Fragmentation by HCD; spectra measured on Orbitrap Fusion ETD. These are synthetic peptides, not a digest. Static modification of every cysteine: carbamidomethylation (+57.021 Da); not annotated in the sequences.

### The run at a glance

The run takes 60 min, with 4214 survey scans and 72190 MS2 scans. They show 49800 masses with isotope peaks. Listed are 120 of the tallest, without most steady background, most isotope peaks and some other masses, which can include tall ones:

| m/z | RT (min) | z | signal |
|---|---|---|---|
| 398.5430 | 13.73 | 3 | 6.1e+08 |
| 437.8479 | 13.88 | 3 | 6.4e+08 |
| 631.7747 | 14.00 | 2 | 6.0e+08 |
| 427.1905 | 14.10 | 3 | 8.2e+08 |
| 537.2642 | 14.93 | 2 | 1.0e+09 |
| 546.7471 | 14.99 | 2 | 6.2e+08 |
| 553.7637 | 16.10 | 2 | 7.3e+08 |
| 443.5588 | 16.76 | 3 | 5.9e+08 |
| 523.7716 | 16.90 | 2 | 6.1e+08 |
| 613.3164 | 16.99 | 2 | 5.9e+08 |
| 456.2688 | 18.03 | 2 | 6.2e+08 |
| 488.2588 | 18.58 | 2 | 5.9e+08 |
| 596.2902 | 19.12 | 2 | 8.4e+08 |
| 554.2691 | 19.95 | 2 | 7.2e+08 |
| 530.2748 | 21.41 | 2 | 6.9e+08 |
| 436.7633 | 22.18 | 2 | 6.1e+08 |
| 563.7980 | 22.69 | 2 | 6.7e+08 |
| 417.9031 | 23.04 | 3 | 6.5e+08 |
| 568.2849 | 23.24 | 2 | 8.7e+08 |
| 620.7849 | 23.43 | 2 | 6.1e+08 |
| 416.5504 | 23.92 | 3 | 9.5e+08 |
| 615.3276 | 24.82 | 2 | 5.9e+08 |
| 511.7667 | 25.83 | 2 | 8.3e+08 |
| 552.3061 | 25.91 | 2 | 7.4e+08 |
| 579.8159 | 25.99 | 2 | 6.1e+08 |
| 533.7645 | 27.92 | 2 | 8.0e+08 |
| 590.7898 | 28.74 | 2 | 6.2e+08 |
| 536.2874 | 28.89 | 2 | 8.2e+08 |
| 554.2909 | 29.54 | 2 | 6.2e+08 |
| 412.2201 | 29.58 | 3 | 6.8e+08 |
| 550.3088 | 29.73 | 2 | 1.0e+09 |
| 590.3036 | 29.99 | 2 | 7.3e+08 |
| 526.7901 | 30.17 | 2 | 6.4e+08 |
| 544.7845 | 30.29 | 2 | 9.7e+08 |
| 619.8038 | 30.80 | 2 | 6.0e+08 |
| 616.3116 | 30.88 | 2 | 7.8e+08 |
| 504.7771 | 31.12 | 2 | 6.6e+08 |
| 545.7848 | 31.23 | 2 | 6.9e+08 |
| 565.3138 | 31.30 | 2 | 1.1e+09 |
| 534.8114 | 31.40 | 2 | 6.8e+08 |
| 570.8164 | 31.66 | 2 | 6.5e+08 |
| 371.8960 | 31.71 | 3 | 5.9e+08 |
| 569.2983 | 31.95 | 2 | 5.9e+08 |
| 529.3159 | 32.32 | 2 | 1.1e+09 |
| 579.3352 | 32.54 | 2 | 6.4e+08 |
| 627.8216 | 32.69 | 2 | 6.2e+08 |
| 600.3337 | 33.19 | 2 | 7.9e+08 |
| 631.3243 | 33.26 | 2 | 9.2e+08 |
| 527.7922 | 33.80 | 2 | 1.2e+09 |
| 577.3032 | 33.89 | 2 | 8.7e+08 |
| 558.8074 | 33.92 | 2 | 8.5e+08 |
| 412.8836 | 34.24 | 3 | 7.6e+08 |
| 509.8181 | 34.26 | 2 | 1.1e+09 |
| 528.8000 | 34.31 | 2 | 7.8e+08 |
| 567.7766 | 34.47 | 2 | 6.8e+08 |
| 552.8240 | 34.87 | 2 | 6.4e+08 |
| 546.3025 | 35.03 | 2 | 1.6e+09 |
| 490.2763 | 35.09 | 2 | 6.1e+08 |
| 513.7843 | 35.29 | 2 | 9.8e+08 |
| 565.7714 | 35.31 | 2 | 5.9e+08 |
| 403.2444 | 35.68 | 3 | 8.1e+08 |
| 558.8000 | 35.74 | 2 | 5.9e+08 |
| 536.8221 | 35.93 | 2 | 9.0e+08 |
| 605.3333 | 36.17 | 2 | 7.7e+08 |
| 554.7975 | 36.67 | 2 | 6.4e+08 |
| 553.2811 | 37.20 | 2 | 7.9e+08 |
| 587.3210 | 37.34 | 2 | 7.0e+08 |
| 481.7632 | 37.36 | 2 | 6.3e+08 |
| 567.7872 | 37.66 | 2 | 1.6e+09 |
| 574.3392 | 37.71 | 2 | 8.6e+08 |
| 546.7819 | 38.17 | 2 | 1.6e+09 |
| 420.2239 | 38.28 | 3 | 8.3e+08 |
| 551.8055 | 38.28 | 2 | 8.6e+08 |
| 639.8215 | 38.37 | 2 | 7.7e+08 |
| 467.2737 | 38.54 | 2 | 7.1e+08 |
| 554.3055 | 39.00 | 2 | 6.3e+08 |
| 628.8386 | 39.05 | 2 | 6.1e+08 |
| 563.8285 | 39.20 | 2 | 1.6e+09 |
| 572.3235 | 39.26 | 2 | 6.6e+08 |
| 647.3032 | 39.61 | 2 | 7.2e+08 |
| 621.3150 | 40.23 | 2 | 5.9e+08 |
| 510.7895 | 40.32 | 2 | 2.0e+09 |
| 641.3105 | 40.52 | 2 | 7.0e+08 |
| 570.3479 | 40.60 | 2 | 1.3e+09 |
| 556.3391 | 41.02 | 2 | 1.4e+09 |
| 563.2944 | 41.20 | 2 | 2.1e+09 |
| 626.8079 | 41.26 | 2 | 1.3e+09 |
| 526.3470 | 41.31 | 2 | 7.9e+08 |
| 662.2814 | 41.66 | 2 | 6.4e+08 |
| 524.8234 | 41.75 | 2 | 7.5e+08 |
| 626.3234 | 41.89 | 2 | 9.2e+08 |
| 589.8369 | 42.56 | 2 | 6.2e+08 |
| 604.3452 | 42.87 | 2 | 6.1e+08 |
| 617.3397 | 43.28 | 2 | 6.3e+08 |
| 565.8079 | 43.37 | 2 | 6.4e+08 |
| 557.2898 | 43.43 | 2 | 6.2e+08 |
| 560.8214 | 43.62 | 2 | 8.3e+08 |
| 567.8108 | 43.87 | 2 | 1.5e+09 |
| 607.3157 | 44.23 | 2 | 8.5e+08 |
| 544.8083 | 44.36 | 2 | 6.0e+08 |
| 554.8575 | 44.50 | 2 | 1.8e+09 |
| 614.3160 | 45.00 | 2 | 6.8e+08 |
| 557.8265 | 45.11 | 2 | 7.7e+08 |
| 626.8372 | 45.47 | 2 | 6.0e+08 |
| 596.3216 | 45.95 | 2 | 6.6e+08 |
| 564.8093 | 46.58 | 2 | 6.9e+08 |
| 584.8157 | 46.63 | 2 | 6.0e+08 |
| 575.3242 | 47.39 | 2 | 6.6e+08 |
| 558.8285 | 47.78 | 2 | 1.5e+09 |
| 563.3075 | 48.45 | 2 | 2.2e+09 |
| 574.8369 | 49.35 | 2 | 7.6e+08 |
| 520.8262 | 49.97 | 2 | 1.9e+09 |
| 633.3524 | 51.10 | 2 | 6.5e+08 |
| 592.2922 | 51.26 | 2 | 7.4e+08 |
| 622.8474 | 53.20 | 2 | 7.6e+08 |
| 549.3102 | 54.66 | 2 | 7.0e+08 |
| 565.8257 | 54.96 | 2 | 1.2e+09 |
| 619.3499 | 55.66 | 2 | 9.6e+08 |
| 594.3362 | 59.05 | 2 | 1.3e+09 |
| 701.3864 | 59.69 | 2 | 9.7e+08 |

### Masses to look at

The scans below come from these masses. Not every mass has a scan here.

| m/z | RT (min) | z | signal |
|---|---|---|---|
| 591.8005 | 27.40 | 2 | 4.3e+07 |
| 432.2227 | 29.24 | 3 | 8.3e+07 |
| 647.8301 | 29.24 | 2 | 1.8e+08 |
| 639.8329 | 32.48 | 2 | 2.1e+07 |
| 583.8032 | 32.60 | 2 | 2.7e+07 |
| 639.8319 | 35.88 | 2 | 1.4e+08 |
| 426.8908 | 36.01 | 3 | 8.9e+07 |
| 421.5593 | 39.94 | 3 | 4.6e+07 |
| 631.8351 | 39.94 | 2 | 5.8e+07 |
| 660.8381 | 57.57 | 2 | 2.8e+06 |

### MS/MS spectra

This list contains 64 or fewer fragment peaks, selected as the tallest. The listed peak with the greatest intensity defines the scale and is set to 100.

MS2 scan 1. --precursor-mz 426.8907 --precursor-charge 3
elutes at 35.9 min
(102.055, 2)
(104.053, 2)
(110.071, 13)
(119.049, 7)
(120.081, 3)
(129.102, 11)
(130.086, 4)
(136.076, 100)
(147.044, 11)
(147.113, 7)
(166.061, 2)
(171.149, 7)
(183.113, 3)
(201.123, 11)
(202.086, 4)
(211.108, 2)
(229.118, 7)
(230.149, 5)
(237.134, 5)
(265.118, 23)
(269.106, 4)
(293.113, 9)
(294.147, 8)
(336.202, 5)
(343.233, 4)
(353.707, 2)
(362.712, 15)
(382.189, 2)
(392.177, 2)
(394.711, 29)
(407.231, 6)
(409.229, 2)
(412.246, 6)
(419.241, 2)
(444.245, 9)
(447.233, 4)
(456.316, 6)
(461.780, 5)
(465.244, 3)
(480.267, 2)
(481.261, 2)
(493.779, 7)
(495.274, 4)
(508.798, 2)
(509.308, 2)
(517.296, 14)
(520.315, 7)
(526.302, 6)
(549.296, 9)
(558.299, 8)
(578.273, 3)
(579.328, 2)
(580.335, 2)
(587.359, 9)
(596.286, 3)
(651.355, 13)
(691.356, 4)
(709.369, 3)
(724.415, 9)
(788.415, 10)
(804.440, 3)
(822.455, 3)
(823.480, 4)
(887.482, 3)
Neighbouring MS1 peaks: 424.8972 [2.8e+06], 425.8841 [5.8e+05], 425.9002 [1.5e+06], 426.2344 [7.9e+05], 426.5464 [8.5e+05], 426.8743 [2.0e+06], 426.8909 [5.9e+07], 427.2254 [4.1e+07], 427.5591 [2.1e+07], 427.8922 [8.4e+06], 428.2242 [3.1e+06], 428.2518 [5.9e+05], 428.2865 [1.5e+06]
Fragment assignments: y1 +K (147.11), y2 +M(ox) (294.15), y3 +L (407.23), y4 +L (520.32), y5 +M (651.36), y6 +H (788.42), y6++ (394.71), y7 +V (887.48), y7++ (444.25), y8++ +V (493.78), y9++ +E (558.30), b2 +YE (293.11), b3 +V (392.18), y1-H2O (129.10), y1-NH3 (130.09), y2-CH4SO (230.15), y3-CH4SO (343.23), y4-CH4SO (456.32), y5-CH4SO (587.36), y6-CH4SO (724.42), y6-CH4SO++ (362.71), y7-CH4SO (823.48), y7-CH4SO++ (412.25), y8-CH4SO++ (461.78), y9-CH4SO++ (526.30), y9-H2O++ (549.30), a2 (265.12), internal-EV-CO (201.12), internal-EV-H2O (211.11), internal-EV (229.12), internal-VH (237.13), internal-HM (269.11), internal-VVH (336.20), internal-HML (382.19), internal-EVVH (465.24), internal-VHML (481.26), internal-HMLL (495.27), immonium E (102.06), immonium M (104.05), immonium H (110.07), immonium Y (136.08)
Shortlist:
1. YEVVHMLLM(ox)K | near certain

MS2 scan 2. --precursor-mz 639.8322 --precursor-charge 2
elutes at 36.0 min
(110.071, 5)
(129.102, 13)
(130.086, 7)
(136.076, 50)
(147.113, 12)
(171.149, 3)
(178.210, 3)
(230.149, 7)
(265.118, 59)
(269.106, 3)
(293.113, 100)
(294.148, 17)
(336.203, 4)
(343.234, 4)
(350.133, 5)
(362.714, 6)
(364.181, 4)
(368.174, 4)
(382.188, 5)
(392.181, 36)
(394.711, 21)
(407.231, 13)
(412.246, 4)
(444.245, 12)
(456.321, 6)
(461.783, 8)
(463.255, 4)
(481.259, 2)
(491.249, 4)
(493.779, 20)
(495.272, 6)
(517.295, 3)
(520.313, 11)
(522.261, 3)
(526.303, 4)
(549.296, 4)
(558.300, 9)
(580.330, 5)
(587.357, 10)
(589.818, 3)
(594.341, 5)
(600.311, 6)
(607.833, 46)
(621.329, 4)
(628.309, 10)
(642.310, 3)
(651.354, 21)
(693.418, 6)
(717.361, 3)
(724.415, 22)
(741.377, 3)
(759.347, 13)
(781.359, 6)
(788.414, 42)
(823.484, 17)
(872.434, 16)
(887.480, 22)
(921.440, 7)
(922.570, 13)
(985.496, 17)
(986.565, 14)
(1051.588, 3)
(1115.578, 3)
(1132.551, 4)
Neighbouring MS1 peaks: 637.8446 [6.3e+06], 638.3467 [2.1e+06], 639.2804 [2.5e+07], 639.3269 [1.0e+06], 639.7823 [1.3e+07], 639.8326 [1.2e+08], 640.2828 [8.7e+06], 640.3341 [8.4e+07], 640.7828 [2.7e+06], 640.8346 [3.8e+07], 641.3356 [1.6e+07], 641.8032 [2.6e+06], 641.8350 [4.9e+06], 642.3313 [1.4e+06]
The same neutral mass as scan 1, at another charge and at about the same time. The peaks in common include scan 1's y4, y5, y6, y6++, y7, y7++, y8++ and y9++.
Fragment assignments: y1 +K (147.11), y2 +M(ox) (294.15), y3 +L (407.23), y4 +L (520.31), y5 +M (651.35), y6 +H (788.41), y6++ (394.71), y7 +V (887.48), y7++ (444.25), y8++ +V (493.78), y9++ +E (558.30), b2 +YE (293.11), b3 +V (392.18), b4 +V (491.25), b5 +H (628.31), b6 +M (759.35), b7 +L (872.43), b9 +LM(ox) (1132.55), y1-H2O (129.10), y1-NH3 (130.09), y2-CH4SO (230.15), y3-CH4SO (343.23), y4-CH4SO (456.32), y5-CH4SO (587.36), y6-CH4SO (724.42), y6-CH4SO++ (362.71), y7-CH4SO (823.48), y7-CH4SO++ (412.25), y8-CH4SO++ (461.78), y9-CH4SO (1051.59), y9-CH4SO++ (526.30), y9-H2O++ (549.30), a2 (265.12), a4 (463.26), a5 (600.31), parent-CH4SO++ (607.83), internal-HM (269.11), internal-VVH (336.20), internal-VHM (368.17), internal-HML (382.19), internal-VHML (481.26), internal-HMLL (495.27), immonium H (110.07), immonium Y (136.08)
Shortlist:
1. YEVVHMLLM(ox)K | near certain
Further peaks fit a co-eluting peptide: YEGFCVDM(ox)LK, 2+, precursor 639.28. Ions: b3 (350.13), y4 (522.26), y5 (621.33), y6 (781.36)

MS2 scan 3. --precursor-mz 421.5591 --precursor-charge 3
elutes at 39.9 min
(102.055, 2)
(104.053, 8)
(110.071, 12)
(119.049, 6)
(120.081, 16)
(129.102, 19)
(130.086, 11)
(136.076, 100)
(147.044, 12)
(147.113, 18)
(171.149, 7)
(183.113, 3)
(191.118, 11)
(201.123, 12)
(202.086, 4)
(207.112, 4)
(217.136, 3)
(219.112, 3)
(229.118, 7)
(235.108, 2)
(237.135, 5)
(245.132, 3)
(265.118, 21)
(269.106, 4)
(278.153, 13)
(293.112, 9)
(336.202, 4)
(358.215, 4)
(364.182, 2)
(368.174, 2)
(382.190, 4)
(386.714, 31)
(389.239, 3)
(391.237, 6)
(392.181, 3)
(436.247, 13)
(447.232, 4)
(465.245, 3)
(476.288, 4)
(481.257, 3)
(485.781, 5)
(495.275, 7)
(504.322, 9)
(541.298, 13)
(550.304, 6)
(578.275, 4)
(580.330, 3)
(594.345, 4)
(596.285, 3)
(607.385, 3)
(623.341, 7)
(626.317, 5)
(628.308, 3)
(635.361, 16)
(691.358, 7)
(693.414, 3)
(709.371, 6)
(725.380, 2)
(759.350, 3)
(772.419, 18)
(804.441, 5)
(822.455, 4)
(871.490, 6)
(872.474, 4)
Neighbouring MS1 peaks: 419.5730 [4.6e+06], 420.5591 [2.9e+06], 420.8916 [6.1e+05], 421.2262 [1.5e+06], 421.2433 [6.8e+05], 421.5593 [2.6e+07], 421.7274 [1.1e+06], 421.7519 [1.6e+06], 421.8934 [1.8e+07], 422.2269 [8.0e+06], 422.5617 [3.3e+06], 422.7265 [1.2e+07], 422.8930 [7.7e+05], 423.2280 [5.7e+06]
Against scan 2, this peptide measures about 15.99 Da lighter. Shared peaks include scan 2's b2, b3, b5, b6 and y1. Moved by the same mass: scan 2's y2 to 278.15, y3 to 391.24, y4 to 504.32, y5 to 635.36, y6 to 772.42.
Fragment assignments: y1 +K (147.11), y2 +M (278.15), y3 +L (391.24), y4 +L (504.32), y5 +M (635.36), y6 +H (772.42), y6++ (386.71), y7 +V (871.49), y7++ (436.25), y8++ +V (485.78), y9++ +E (550.30), b2 +YE (293.11), b3 +V (392.18), b5 +VH (628.31), b6 +M (759.35), y1-H2O (129.10), y1-NH3 (130.09), y9-H2O++ (541.30), a2 (265.12), internal-EV-CO (201.12), internal-ML-CO (217.14), internal-EV (229.12), internal-VH (237.14), internal-ML (245.13), internal-HM (269.11), internal-VVH (336.20), internal-MLL (358.22), internal-VHM (368.17), internal-HML (382.19), internal-EVVH (465.25), internal-VHML (481.26), internal-HMLL (495.28), immonium E (102.06), immonium M (104.05), immonium H (110.07), immonium Y (136.08)
Shortlist:
1. YEVVHMLLMK | near certain

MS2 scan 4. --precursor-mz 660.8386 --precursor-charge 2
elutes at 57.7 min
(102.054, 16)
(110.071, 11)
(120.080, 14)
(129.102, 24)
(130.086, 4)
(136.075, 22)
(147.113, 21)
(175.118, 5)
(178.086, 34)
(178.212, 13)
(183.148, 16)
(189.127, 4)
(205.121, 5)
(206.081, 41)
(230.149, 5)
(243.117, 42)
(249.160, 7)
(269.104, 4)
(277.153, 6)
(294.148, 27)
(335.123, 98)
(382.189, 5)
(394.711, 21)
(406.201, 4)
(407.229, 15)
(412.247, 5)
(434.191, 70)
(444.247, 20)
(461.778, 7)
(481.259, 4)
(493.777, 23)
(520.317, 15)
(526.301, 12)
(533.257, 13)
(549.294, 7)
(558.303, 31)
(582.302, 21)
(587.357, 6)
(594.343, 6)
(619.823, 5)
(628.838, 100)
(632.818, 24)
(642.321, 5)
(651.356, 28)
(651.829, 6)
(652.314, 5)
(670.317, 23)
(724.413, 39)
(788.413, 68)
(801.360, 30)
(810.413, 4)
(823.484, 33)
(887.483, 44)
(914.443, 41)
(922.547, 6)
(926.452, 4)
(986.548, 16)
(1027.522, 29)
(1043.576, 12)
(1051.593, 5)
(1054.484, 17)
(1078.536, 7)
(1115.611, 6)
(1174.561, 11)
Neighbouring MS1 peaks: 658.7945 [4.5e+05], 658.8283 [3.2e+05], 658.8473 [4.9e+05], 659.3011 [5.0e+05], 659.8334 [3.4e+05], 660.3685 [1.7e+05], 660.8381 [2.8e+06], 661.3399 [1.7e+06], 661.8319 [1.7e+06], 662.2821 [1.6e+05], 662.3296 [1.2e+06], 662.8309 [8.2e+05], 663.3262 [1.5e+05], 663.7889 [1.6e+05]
Relative to scan 1, this peptide measures about 42.01 Da heavier. Recurring here: that scan's y4, y5, y6, y6++, y7, y7++, y8++ and y9++. Shifted by that mass: scan 1's b2 to 335.12, b3 to 434.19.
Fragment assignments: y1 +K (147.11), y2 +M(ox) (294.15), y3 +L (407.23), y4 +L (520.32), y5 +M (651.36), y6 +H (788.41), y6++ (394.71), y7 +V (887.48), y7++ (444.25), y8 +V (986.55), y8++ (493.78), y9++ +E (558.30), b1 +(ac)-Y (206.08), b2 +E (335.12), b3 +V (434.19), b4 +V (533.26), b5 +H (670.32), b6 +M (801.36), b7 +L (914.44), b8 +L (1027.52), b9 +M(ox) (1174.56), y1-H2O (129.10), y1-NH3 (130.09), y2-CH4SO (230.15), y5-CH4SO (587.36), y6-CH4SO (724.41), y7-CH4SO (823.48), y7-CH4SO++ (412.25), y8-CH4SO (922.55), y8-CH4SO++ (461.78), y9-CH4SO (1051.59), y9-CH4SO++ (526.30), y9-H2O++ (549.29), a1 (178.09), a3 (406.20), a5 (642.32), parent-CH4SO++ (628.84), parent-H2O++ (651.83), internal-HM (269.10), internal-HML (382.19), internal-VHML (481.26), immonium E (102.05), immonium H (110.07), immonium Y (136.08)
Shortlist:
1. (ac)-YEVVHMLLM(ox)K | very likely

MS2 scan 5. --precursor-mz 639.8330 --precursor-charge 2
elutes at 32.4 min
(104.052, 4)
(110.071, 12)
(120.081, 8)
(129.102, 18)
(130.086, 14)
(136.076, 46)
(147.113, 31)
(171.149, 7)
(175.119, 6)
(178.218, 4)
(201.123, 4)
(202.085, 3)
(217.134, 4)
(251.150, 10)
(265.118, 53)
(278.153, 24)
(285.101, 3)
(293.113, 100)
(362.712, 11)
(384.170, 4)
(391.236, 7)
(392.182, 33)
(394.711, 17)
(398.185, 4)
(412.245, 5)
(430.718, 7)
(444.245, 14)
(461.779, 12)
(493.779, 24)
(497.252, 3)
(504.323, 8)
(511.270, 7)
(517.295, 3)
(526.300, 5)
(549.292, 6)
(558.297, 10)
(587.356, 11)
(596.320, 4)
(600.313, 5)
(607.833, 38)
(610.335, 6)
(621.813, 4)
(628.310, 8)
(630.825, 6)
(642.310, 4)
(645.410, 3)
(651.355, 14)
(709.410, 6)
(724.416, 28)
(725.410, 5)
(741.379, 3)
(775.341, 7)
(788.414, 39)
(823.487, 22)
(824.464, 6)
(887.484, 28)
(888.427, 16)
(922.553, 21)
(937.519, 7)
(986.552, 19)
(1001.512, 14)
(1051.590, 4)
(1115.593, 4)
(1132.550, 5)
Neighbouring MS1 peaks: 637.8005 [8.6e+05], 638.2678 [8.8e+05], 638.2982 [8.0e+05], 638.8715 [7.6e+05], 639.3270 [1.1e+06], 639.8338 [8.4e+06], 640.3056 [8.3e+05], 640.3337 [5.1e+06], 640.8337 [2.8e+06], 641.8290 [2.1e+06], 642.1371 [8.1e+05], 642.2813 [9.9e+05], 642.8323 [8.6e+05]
Same neutral mass as scan 1, in a different charge state, but 3 min earlier. A modification may sit on another residue here, which would move the fragments between the two sites. Recurring here: scan 1's y1, y5, y6, y6++, y7, y7++, y8++ and y9++.
Fragment assignments: y1 +K (147.11), y2 +M (278.15), y3 +L (391.24), y4 +L (504.32), y5 +M(ox) (651.36), y6 +H (788.41), y6++ (394.71), y7 +V (887.48), y7++ (444.25), y8 +V (986.55), y8++ (493.78), y9 +E (1115.59), y9++ (558.30), b2 +YE (293.11), b3 +V (392.18), b5 +VH (628.31), b6 +M(ox) (775.34), b7 +L (888.43), b8 +L (1001.51), b9 +M (1132.55), y1-H2O (129.10), y1-NH3 (130.09), y5-CH4SO (587.36), y6-CH4SO (724.42), y6-CH4SO++ (362.71), y7-CH4SO (823.49), y7-CH4SO++ (412.25), y8-CH4SO (922.55), y8-CH4SO++ (461.78), y9-CH4SO (1051.59), y9-CH4SO++ (526.30), y9-H2O++ (549.29), b8-CH4SO (937.52), a2 (265.12), a5 (600.31), parent-CH4SO++ (607.83), parent-H2O++ (630.83), internal-HM(ox) (285.10), internal-VHM(ox) (384.17), internal-HM(ox)L (398.19), internal-VHM(ox)L (497.25), internal-HM(ox)LL (511.27), immonium M (104.05), immonium H (110.07), immonium Y (136.08), y6-CH4SO isotope (725.41)
Shortlist:
1. YEVVHM(ox)LLMK | near certain

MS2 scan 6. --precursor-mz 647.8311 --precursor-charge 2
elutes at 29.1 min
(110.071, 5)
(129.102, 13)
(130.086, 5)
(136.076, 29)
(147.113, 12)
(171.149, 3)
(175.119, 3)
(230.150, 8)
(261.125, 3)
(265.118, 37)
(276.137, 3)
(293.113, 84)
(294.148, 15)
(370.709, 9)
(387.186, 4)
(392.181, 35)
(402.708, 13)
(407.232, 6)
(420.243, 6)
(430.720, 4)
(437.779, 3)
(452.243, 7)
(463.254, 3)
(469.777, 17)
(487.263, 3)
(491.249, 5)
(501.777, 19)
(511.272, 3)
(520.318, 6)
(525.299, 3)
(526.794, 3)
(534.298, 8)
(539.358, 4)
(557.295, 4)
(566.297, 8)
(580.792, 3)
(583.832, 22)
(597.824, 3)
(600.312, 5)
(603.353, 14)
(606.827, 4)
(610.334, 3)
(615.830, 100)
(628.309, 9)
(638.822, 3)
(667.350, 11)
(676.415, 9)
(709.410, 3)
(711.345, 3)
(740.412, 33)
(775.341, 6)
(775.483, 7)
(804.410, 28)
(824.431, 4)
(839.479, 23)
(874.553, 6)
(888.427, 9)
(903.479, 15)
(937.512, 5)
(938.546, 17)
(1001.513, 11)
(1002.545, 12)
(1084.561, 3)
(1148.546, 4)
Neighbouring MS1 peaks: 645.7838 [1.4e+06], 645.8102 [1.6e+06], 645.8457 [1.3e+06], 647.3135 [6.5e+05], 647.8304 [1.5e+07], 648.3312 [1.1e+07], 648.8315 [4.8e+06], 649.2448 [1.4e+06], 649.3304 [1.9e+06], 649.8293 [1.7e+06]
Compared with scan 5, this peptide measures about 16.00 Da heavier. Recurring here: that scan's b2, b3, b5, b6, b7, b8 and y1. Shifted by that mass: that scan's b9 to 1148.55, y2 to 294.15, y3 to 407.23, y4 to 520.32, y5 to 667.35.
Fragment assignments: y1 +K (147.11), y2 +M(ox) (294.15), y3 +L (407.23), y4 +L (520.32), y5 +M(ox) (667.35), y6 +H (804.41), y6++ (402.71), y7 +V (903.48), y7++ (452.24), y8 +V (1002.55), y8++ (501.78), y9++ +E (566.30), b2 +YE (293.11), b3 +V (392.18), b4 +V (491.25), b5 +H (628.31), b6 +M(ox) (775.34), b7 +L (888.43), b8 +L (1001.51), b9 +M(ox) (1148.55), y1-H2O (129.10), y1-NH3 (130.09), y2-CH4SO (230.15), y2-H2O (276.14), y5-CH4SO (603.35), y6-CH4SO (740.41), y6-CH4SO++ (370.71), y7-CH4SO (839.48), y7-CH4SO++ (420.24), y8-CH4SO (938.55), y8-CH4SO++ (469.78), y9-CH4SO++ (534.30), y9-H2O++ (557.30), b6-CH4SO (711.35), b7-CH4SO (824.43), b8-CH4SO (937.51), b9-CH4SO (1084.56), a2 (265.12), a4 (463.25), a5 (600.31), parent-CH4SO++ (615.83), parent-H2O++ (638.82), internal-M(ox)L (261.13), internal-HM(ox)LL (511.27), immonium H (110.07), immonium Y (136.08)
Shortlist:
1. YEVVHM(ox)LLM(ox)K | near certain

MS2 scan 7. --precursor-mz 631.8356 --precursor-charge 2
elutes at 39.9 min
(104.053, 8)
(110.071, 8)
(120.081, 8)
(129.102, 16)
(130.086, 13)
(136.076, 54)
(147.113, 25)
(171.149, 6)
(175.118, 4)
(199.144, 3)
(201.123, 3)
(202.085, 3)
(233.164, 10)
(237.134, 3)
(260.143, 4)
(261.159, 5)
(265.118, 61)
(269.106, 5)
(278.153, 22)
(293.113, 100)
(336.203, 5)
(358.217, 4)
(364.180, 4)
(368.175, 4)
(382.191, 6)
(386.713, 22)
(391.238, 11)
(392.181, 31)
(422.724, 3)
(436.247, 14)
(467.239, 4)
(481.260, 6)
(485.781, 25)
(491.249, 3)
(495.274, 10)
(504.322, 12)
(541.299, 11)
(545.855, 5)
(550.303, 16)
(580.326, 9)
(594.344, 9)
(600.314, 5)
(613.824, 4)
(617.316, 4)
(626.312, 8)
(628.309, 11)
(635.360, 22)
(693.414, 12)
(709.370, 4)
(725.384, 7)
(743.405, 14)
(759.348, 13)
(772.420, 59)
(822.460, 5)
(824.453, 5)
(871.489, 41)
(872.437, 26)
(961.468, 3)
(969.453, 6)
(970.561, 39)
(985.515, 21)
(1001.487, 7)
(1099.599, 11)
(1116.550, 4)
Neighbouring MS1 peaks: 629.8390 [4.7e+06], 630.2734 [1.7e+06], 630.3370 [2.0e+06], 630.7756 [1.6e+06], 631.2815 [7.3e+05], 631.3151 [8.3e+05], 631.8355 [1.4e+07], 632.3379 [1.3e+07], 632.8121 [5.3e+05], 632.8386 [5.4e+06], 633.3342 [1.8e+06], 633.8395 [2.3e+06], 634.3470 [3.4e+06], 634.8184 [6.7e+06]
The same neutral mass as scan 3, in a different charge state and at about the same time. The peaks in common include scan 3's y4, y5, y6, y6++, y7, y7++, y8++ and y9++.
Fragment assignments: y1 +K (147.11), y2 +M (278.15), y3 +L (391.24), y4 +L (504.32), y5 +M (635.36), y6 +H (772.42), y6++ (386.71), y7 +V (871.49), y7++ (436.25), y8 +V (970.56), y8++ (485.78), y9 +E (1099.60), y9++ (550.30), b2 +YE (293.11), b3 +V (392.18), b4 +V (491.25), b5 +H (628.31), b6 +M (759.35), b7 +L (872.44), b8 +L (985.52), b9 +M (1116.55), y1-H2O (129.10), y1-NH3 (130.09), y2-H2O (260.14), y9-H2O++ (541.30), a2 (265.12), a5 (600.31), internal-VV-CO (171.15), internal-VV (199.14), internal-VH (237.13), internal-HM (269.11), internal-VVH (336.20), internal-MLL (358.22), internal-VHM (368.18), internal-HML (382.19), internal-VVHM (467.24), internal-VHML (481.26), internal-HMLL (495.27), immonium M (104.05), immonium H (110.07), immonium Y (136.08)
Shortlist:
1. YEVVHMLLMK | near certain

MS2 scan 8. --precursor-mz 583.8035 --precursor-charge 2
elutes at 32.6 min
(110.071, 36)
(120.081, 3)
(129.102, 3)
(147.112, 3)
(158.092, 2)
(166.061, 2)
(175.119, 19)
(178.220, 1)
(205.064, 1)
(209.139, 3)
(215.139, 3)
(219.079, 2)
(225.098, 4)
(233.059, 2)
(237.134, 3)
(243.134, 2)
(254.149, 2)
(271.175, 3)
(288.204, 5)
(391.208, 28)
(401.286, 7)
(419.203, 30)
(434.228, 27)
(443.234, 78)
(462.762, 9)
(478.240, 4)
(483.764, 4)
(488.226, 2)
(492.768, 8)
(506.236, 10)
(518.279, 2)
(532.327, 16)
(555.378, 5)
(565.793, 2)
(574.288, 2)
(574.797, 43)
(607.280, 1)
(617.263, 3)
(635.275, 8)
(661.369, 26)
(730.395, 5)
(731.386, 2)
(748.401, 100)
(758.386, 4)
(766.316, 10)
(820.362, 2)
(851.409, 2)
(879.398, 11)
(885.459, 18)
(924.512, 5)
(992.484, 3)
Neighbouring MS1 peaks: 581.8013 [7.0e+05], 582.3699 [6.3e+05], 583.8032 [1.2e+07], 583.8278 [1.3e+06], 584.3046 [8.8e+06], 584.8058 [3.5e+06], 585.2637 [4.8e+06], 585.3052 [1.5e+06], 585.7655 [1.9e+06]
Fragment assignments: y1 +R (175.12), y2 +L (288.20), y3 +L (401.29), y4 +M (532.33), y5 +E (661.37), y6 +S (748.40), y7 +H (885.46), y7++ (443.23), y8++ +V (492.77), b4 (419.20), b5 +S (506.24), b6 +E (635.28), b7 +M (766.32), b8 +L (879.40), b9 +L (992.48), y1-NH3 (158.09), y2-NH3 (271.18), y6-H2O (730.40), y7-H2O++ (434.23), y8-H2O++ (483.76), b5-H2O (488.23), b6-H2O (617.26), a3 (254.15), a4 (391.21), a5 (478.24), a6 (607.28), a8 (851.41), parent-H2O++ (574.80), internal-VH-CO (209.14), internal-HS (225.10), internal-VH (237.13), immonium H (110.07), y6-H2O isotope (731.39)
Shortlist:
1. (pyro)-QAVHSEMLLR | near certain

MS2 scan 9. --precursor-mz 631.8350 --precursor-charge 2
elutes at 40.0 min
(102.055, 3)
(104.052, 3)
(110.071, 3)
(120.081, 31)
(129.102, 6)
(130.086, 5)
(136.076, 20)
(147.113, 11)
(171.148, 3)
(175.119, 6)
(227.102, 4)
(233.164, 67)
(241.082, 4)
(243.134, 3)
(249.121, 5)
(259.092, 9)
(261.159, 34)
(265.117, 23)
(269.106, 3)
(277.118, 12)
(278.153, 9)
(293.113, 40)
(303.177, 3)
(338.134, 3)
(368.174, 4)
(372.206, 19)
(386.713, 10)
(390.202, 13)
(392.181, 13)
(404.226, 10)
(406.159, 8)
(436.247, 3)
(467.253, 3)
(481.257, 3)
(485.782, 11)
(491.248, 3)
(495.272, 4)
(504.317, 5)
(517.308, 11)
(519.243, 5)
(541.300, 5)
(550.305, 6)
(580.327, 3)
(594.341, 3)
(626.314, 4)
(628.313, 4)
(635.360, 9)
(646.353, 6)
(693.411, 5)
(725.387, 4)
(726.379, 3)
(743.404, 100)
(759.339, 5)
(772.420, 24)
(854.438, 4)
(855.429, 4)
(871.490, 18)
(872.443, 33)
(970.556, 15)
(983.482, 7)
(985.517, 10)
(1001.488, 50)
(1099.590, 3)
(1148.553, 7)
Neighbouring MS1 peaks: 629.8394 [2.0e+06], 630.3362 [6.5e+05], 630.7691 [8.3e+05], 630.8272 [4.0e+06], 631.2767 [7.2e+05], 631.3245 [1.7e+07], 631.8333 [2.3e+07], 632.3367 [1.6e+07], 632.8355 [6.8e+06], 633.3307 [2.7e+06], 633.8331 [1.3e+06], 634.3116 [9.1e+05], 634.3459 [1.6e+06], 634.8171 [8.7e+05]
The same neutral mass as scan 3, at another charge and at about the same time. The peaks in common include scan 3's y4, y5, y6, y6++, y7, y7++, y8++ and y9++.
Fragment assignments: y1 +K (147.11), y2 +M (278.15), y4 +LL (504.32), y5 +M (635.36), y6 +H (772.42), y6++ (386.71), y7 +V (871.49), y7++ (436.25), y8 +V (970.56), y8++ (485.78), y9 +E (1099.59), y9++ (550.31), b2 +YE (293.11), b3 +V (392.18), b4 +V (491.25), b5 +H (628.31), b8 +MLL (985.52), y1-H2O (129.10), y1-NH3 (130.09), y9-H2O++ (541.30), a2 (265.12), internal-VHM (368.17), internal-VHML (481.26), internal-HMLL (495.27), immonium E (102.06), immonium M (104.05), immonium H (110.07), immonium Y (136.08)
Shortlist:
1. YEVVHMLLMK | near certain
Further peaks fit a co-eluting peptide: LFEEPELTQR, 2+, precursor 631.32. Ions: y1 (175.12), b2 (261.16), y2 (303.18), b3 (390.20), y3 (404.23), y4 (517.31), b4 (519.24), y5 (646.35), y6 (743.40), y7 (872.44), y8 (1001.49), y9 (1148.55)

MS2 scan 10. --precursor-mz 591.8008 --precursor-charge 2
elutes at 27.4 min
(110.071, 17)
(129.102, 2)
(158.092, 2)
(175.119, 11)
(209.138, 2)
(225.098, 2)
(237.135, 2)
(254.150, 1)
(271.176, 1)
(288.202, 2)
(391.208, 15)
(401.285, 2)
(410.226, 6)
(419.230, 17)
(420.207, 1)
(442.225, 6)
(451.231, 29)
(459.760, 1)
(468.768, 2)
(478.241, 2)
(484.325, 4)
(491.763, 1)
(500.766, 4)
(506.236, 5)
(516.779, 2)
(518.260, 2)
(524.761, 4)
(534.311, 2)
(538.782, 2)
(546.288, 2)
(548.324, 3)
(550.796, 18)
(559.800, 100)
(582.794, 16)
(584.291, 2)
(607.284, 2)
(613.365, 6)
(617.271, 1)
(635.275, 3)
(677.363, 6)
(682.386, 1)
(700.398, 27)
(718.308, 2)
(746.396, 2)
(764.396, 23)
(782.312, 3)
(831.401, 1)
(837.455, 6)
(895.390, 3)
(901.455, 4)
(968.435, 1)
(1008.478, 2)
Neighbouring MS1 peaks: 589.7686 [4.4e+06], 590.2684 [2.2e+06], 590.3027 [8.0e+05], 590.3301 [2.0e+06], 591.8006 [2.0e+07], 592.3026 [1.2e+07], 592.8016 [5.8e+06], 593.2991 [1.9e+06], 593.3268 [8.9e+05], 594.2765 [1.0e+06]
Against scan 8, the neutral mass is about 15.99 Da heavier. Recurring here: scan 8's b5, b6, y1, y2 and y3. Moved by the same mass: that scan's b7 to 782.31, b8 to 895.39, b9 to 1008.48, y4 to 548.32, y5 to 677.36.
Fragment assignments: y1 +R (175.12), y2 +L (288.20), y3 +L (401.29), y4 +M(ox) (548.32), y5 +E (677.36), y6 +S (764.40), y7 +H (901.46), y7++ (451.23), y8++ +V (500.77), b5 (506.24), b6 +E (635.28), b7 +M(ox) (782.31), b8 +L (895.39), b9 +L (1008.48), y1-NH3 (158.09), y2-NH3 (271.18), y4-CH4SO (484.33), y5-CH4SO (613.37), y6-CH4SO (700.40), y7-CH4SO (837.46), y7-CH4SO++ (419.23), y7-H2O++ (442.23), y8-CH4SO++ (468.77), y8-H2O++ (491.76), b6-H2O (617.27), b7-CH4SO (718.31), b8-CH4SO (831.40), a3 (254.15), a5 (478.24), a6 (607.28), parent-CH4SO++ (559.80), parent-H2O++ (582.79), immonium H (110.07)
Shortlist:
1. (pyro)-QAVHSEM(ox)LLR | near certain

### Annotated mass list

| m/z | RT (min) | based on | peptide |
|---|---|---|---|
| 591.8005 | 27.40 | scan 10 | (pyro)-QAVHSEM(ox)LLR |
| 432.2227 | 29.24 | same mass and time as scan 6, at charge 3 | YEVVHM(ox)LLM(ox)K |
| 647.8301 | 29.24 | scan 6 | YEVVHM(ox)LLM(ox)K |
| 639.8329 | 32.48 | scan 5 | YEVVHM(ox)LLMK |
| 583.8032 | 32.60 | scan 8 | (pyro)-QAVHSEMLLR |
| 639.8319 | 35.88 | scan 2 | YEVVHMLLM(ox)K |
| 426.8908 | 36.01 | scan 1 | YEVVHMLLM(ox)K |
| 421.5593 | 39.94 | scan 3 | YEVVHMLLMK |
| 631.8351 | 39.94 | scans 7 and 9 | YEVVHMLLMK |
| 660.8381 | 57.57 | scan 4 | (ac)-YEVVHMLLM(ox)K |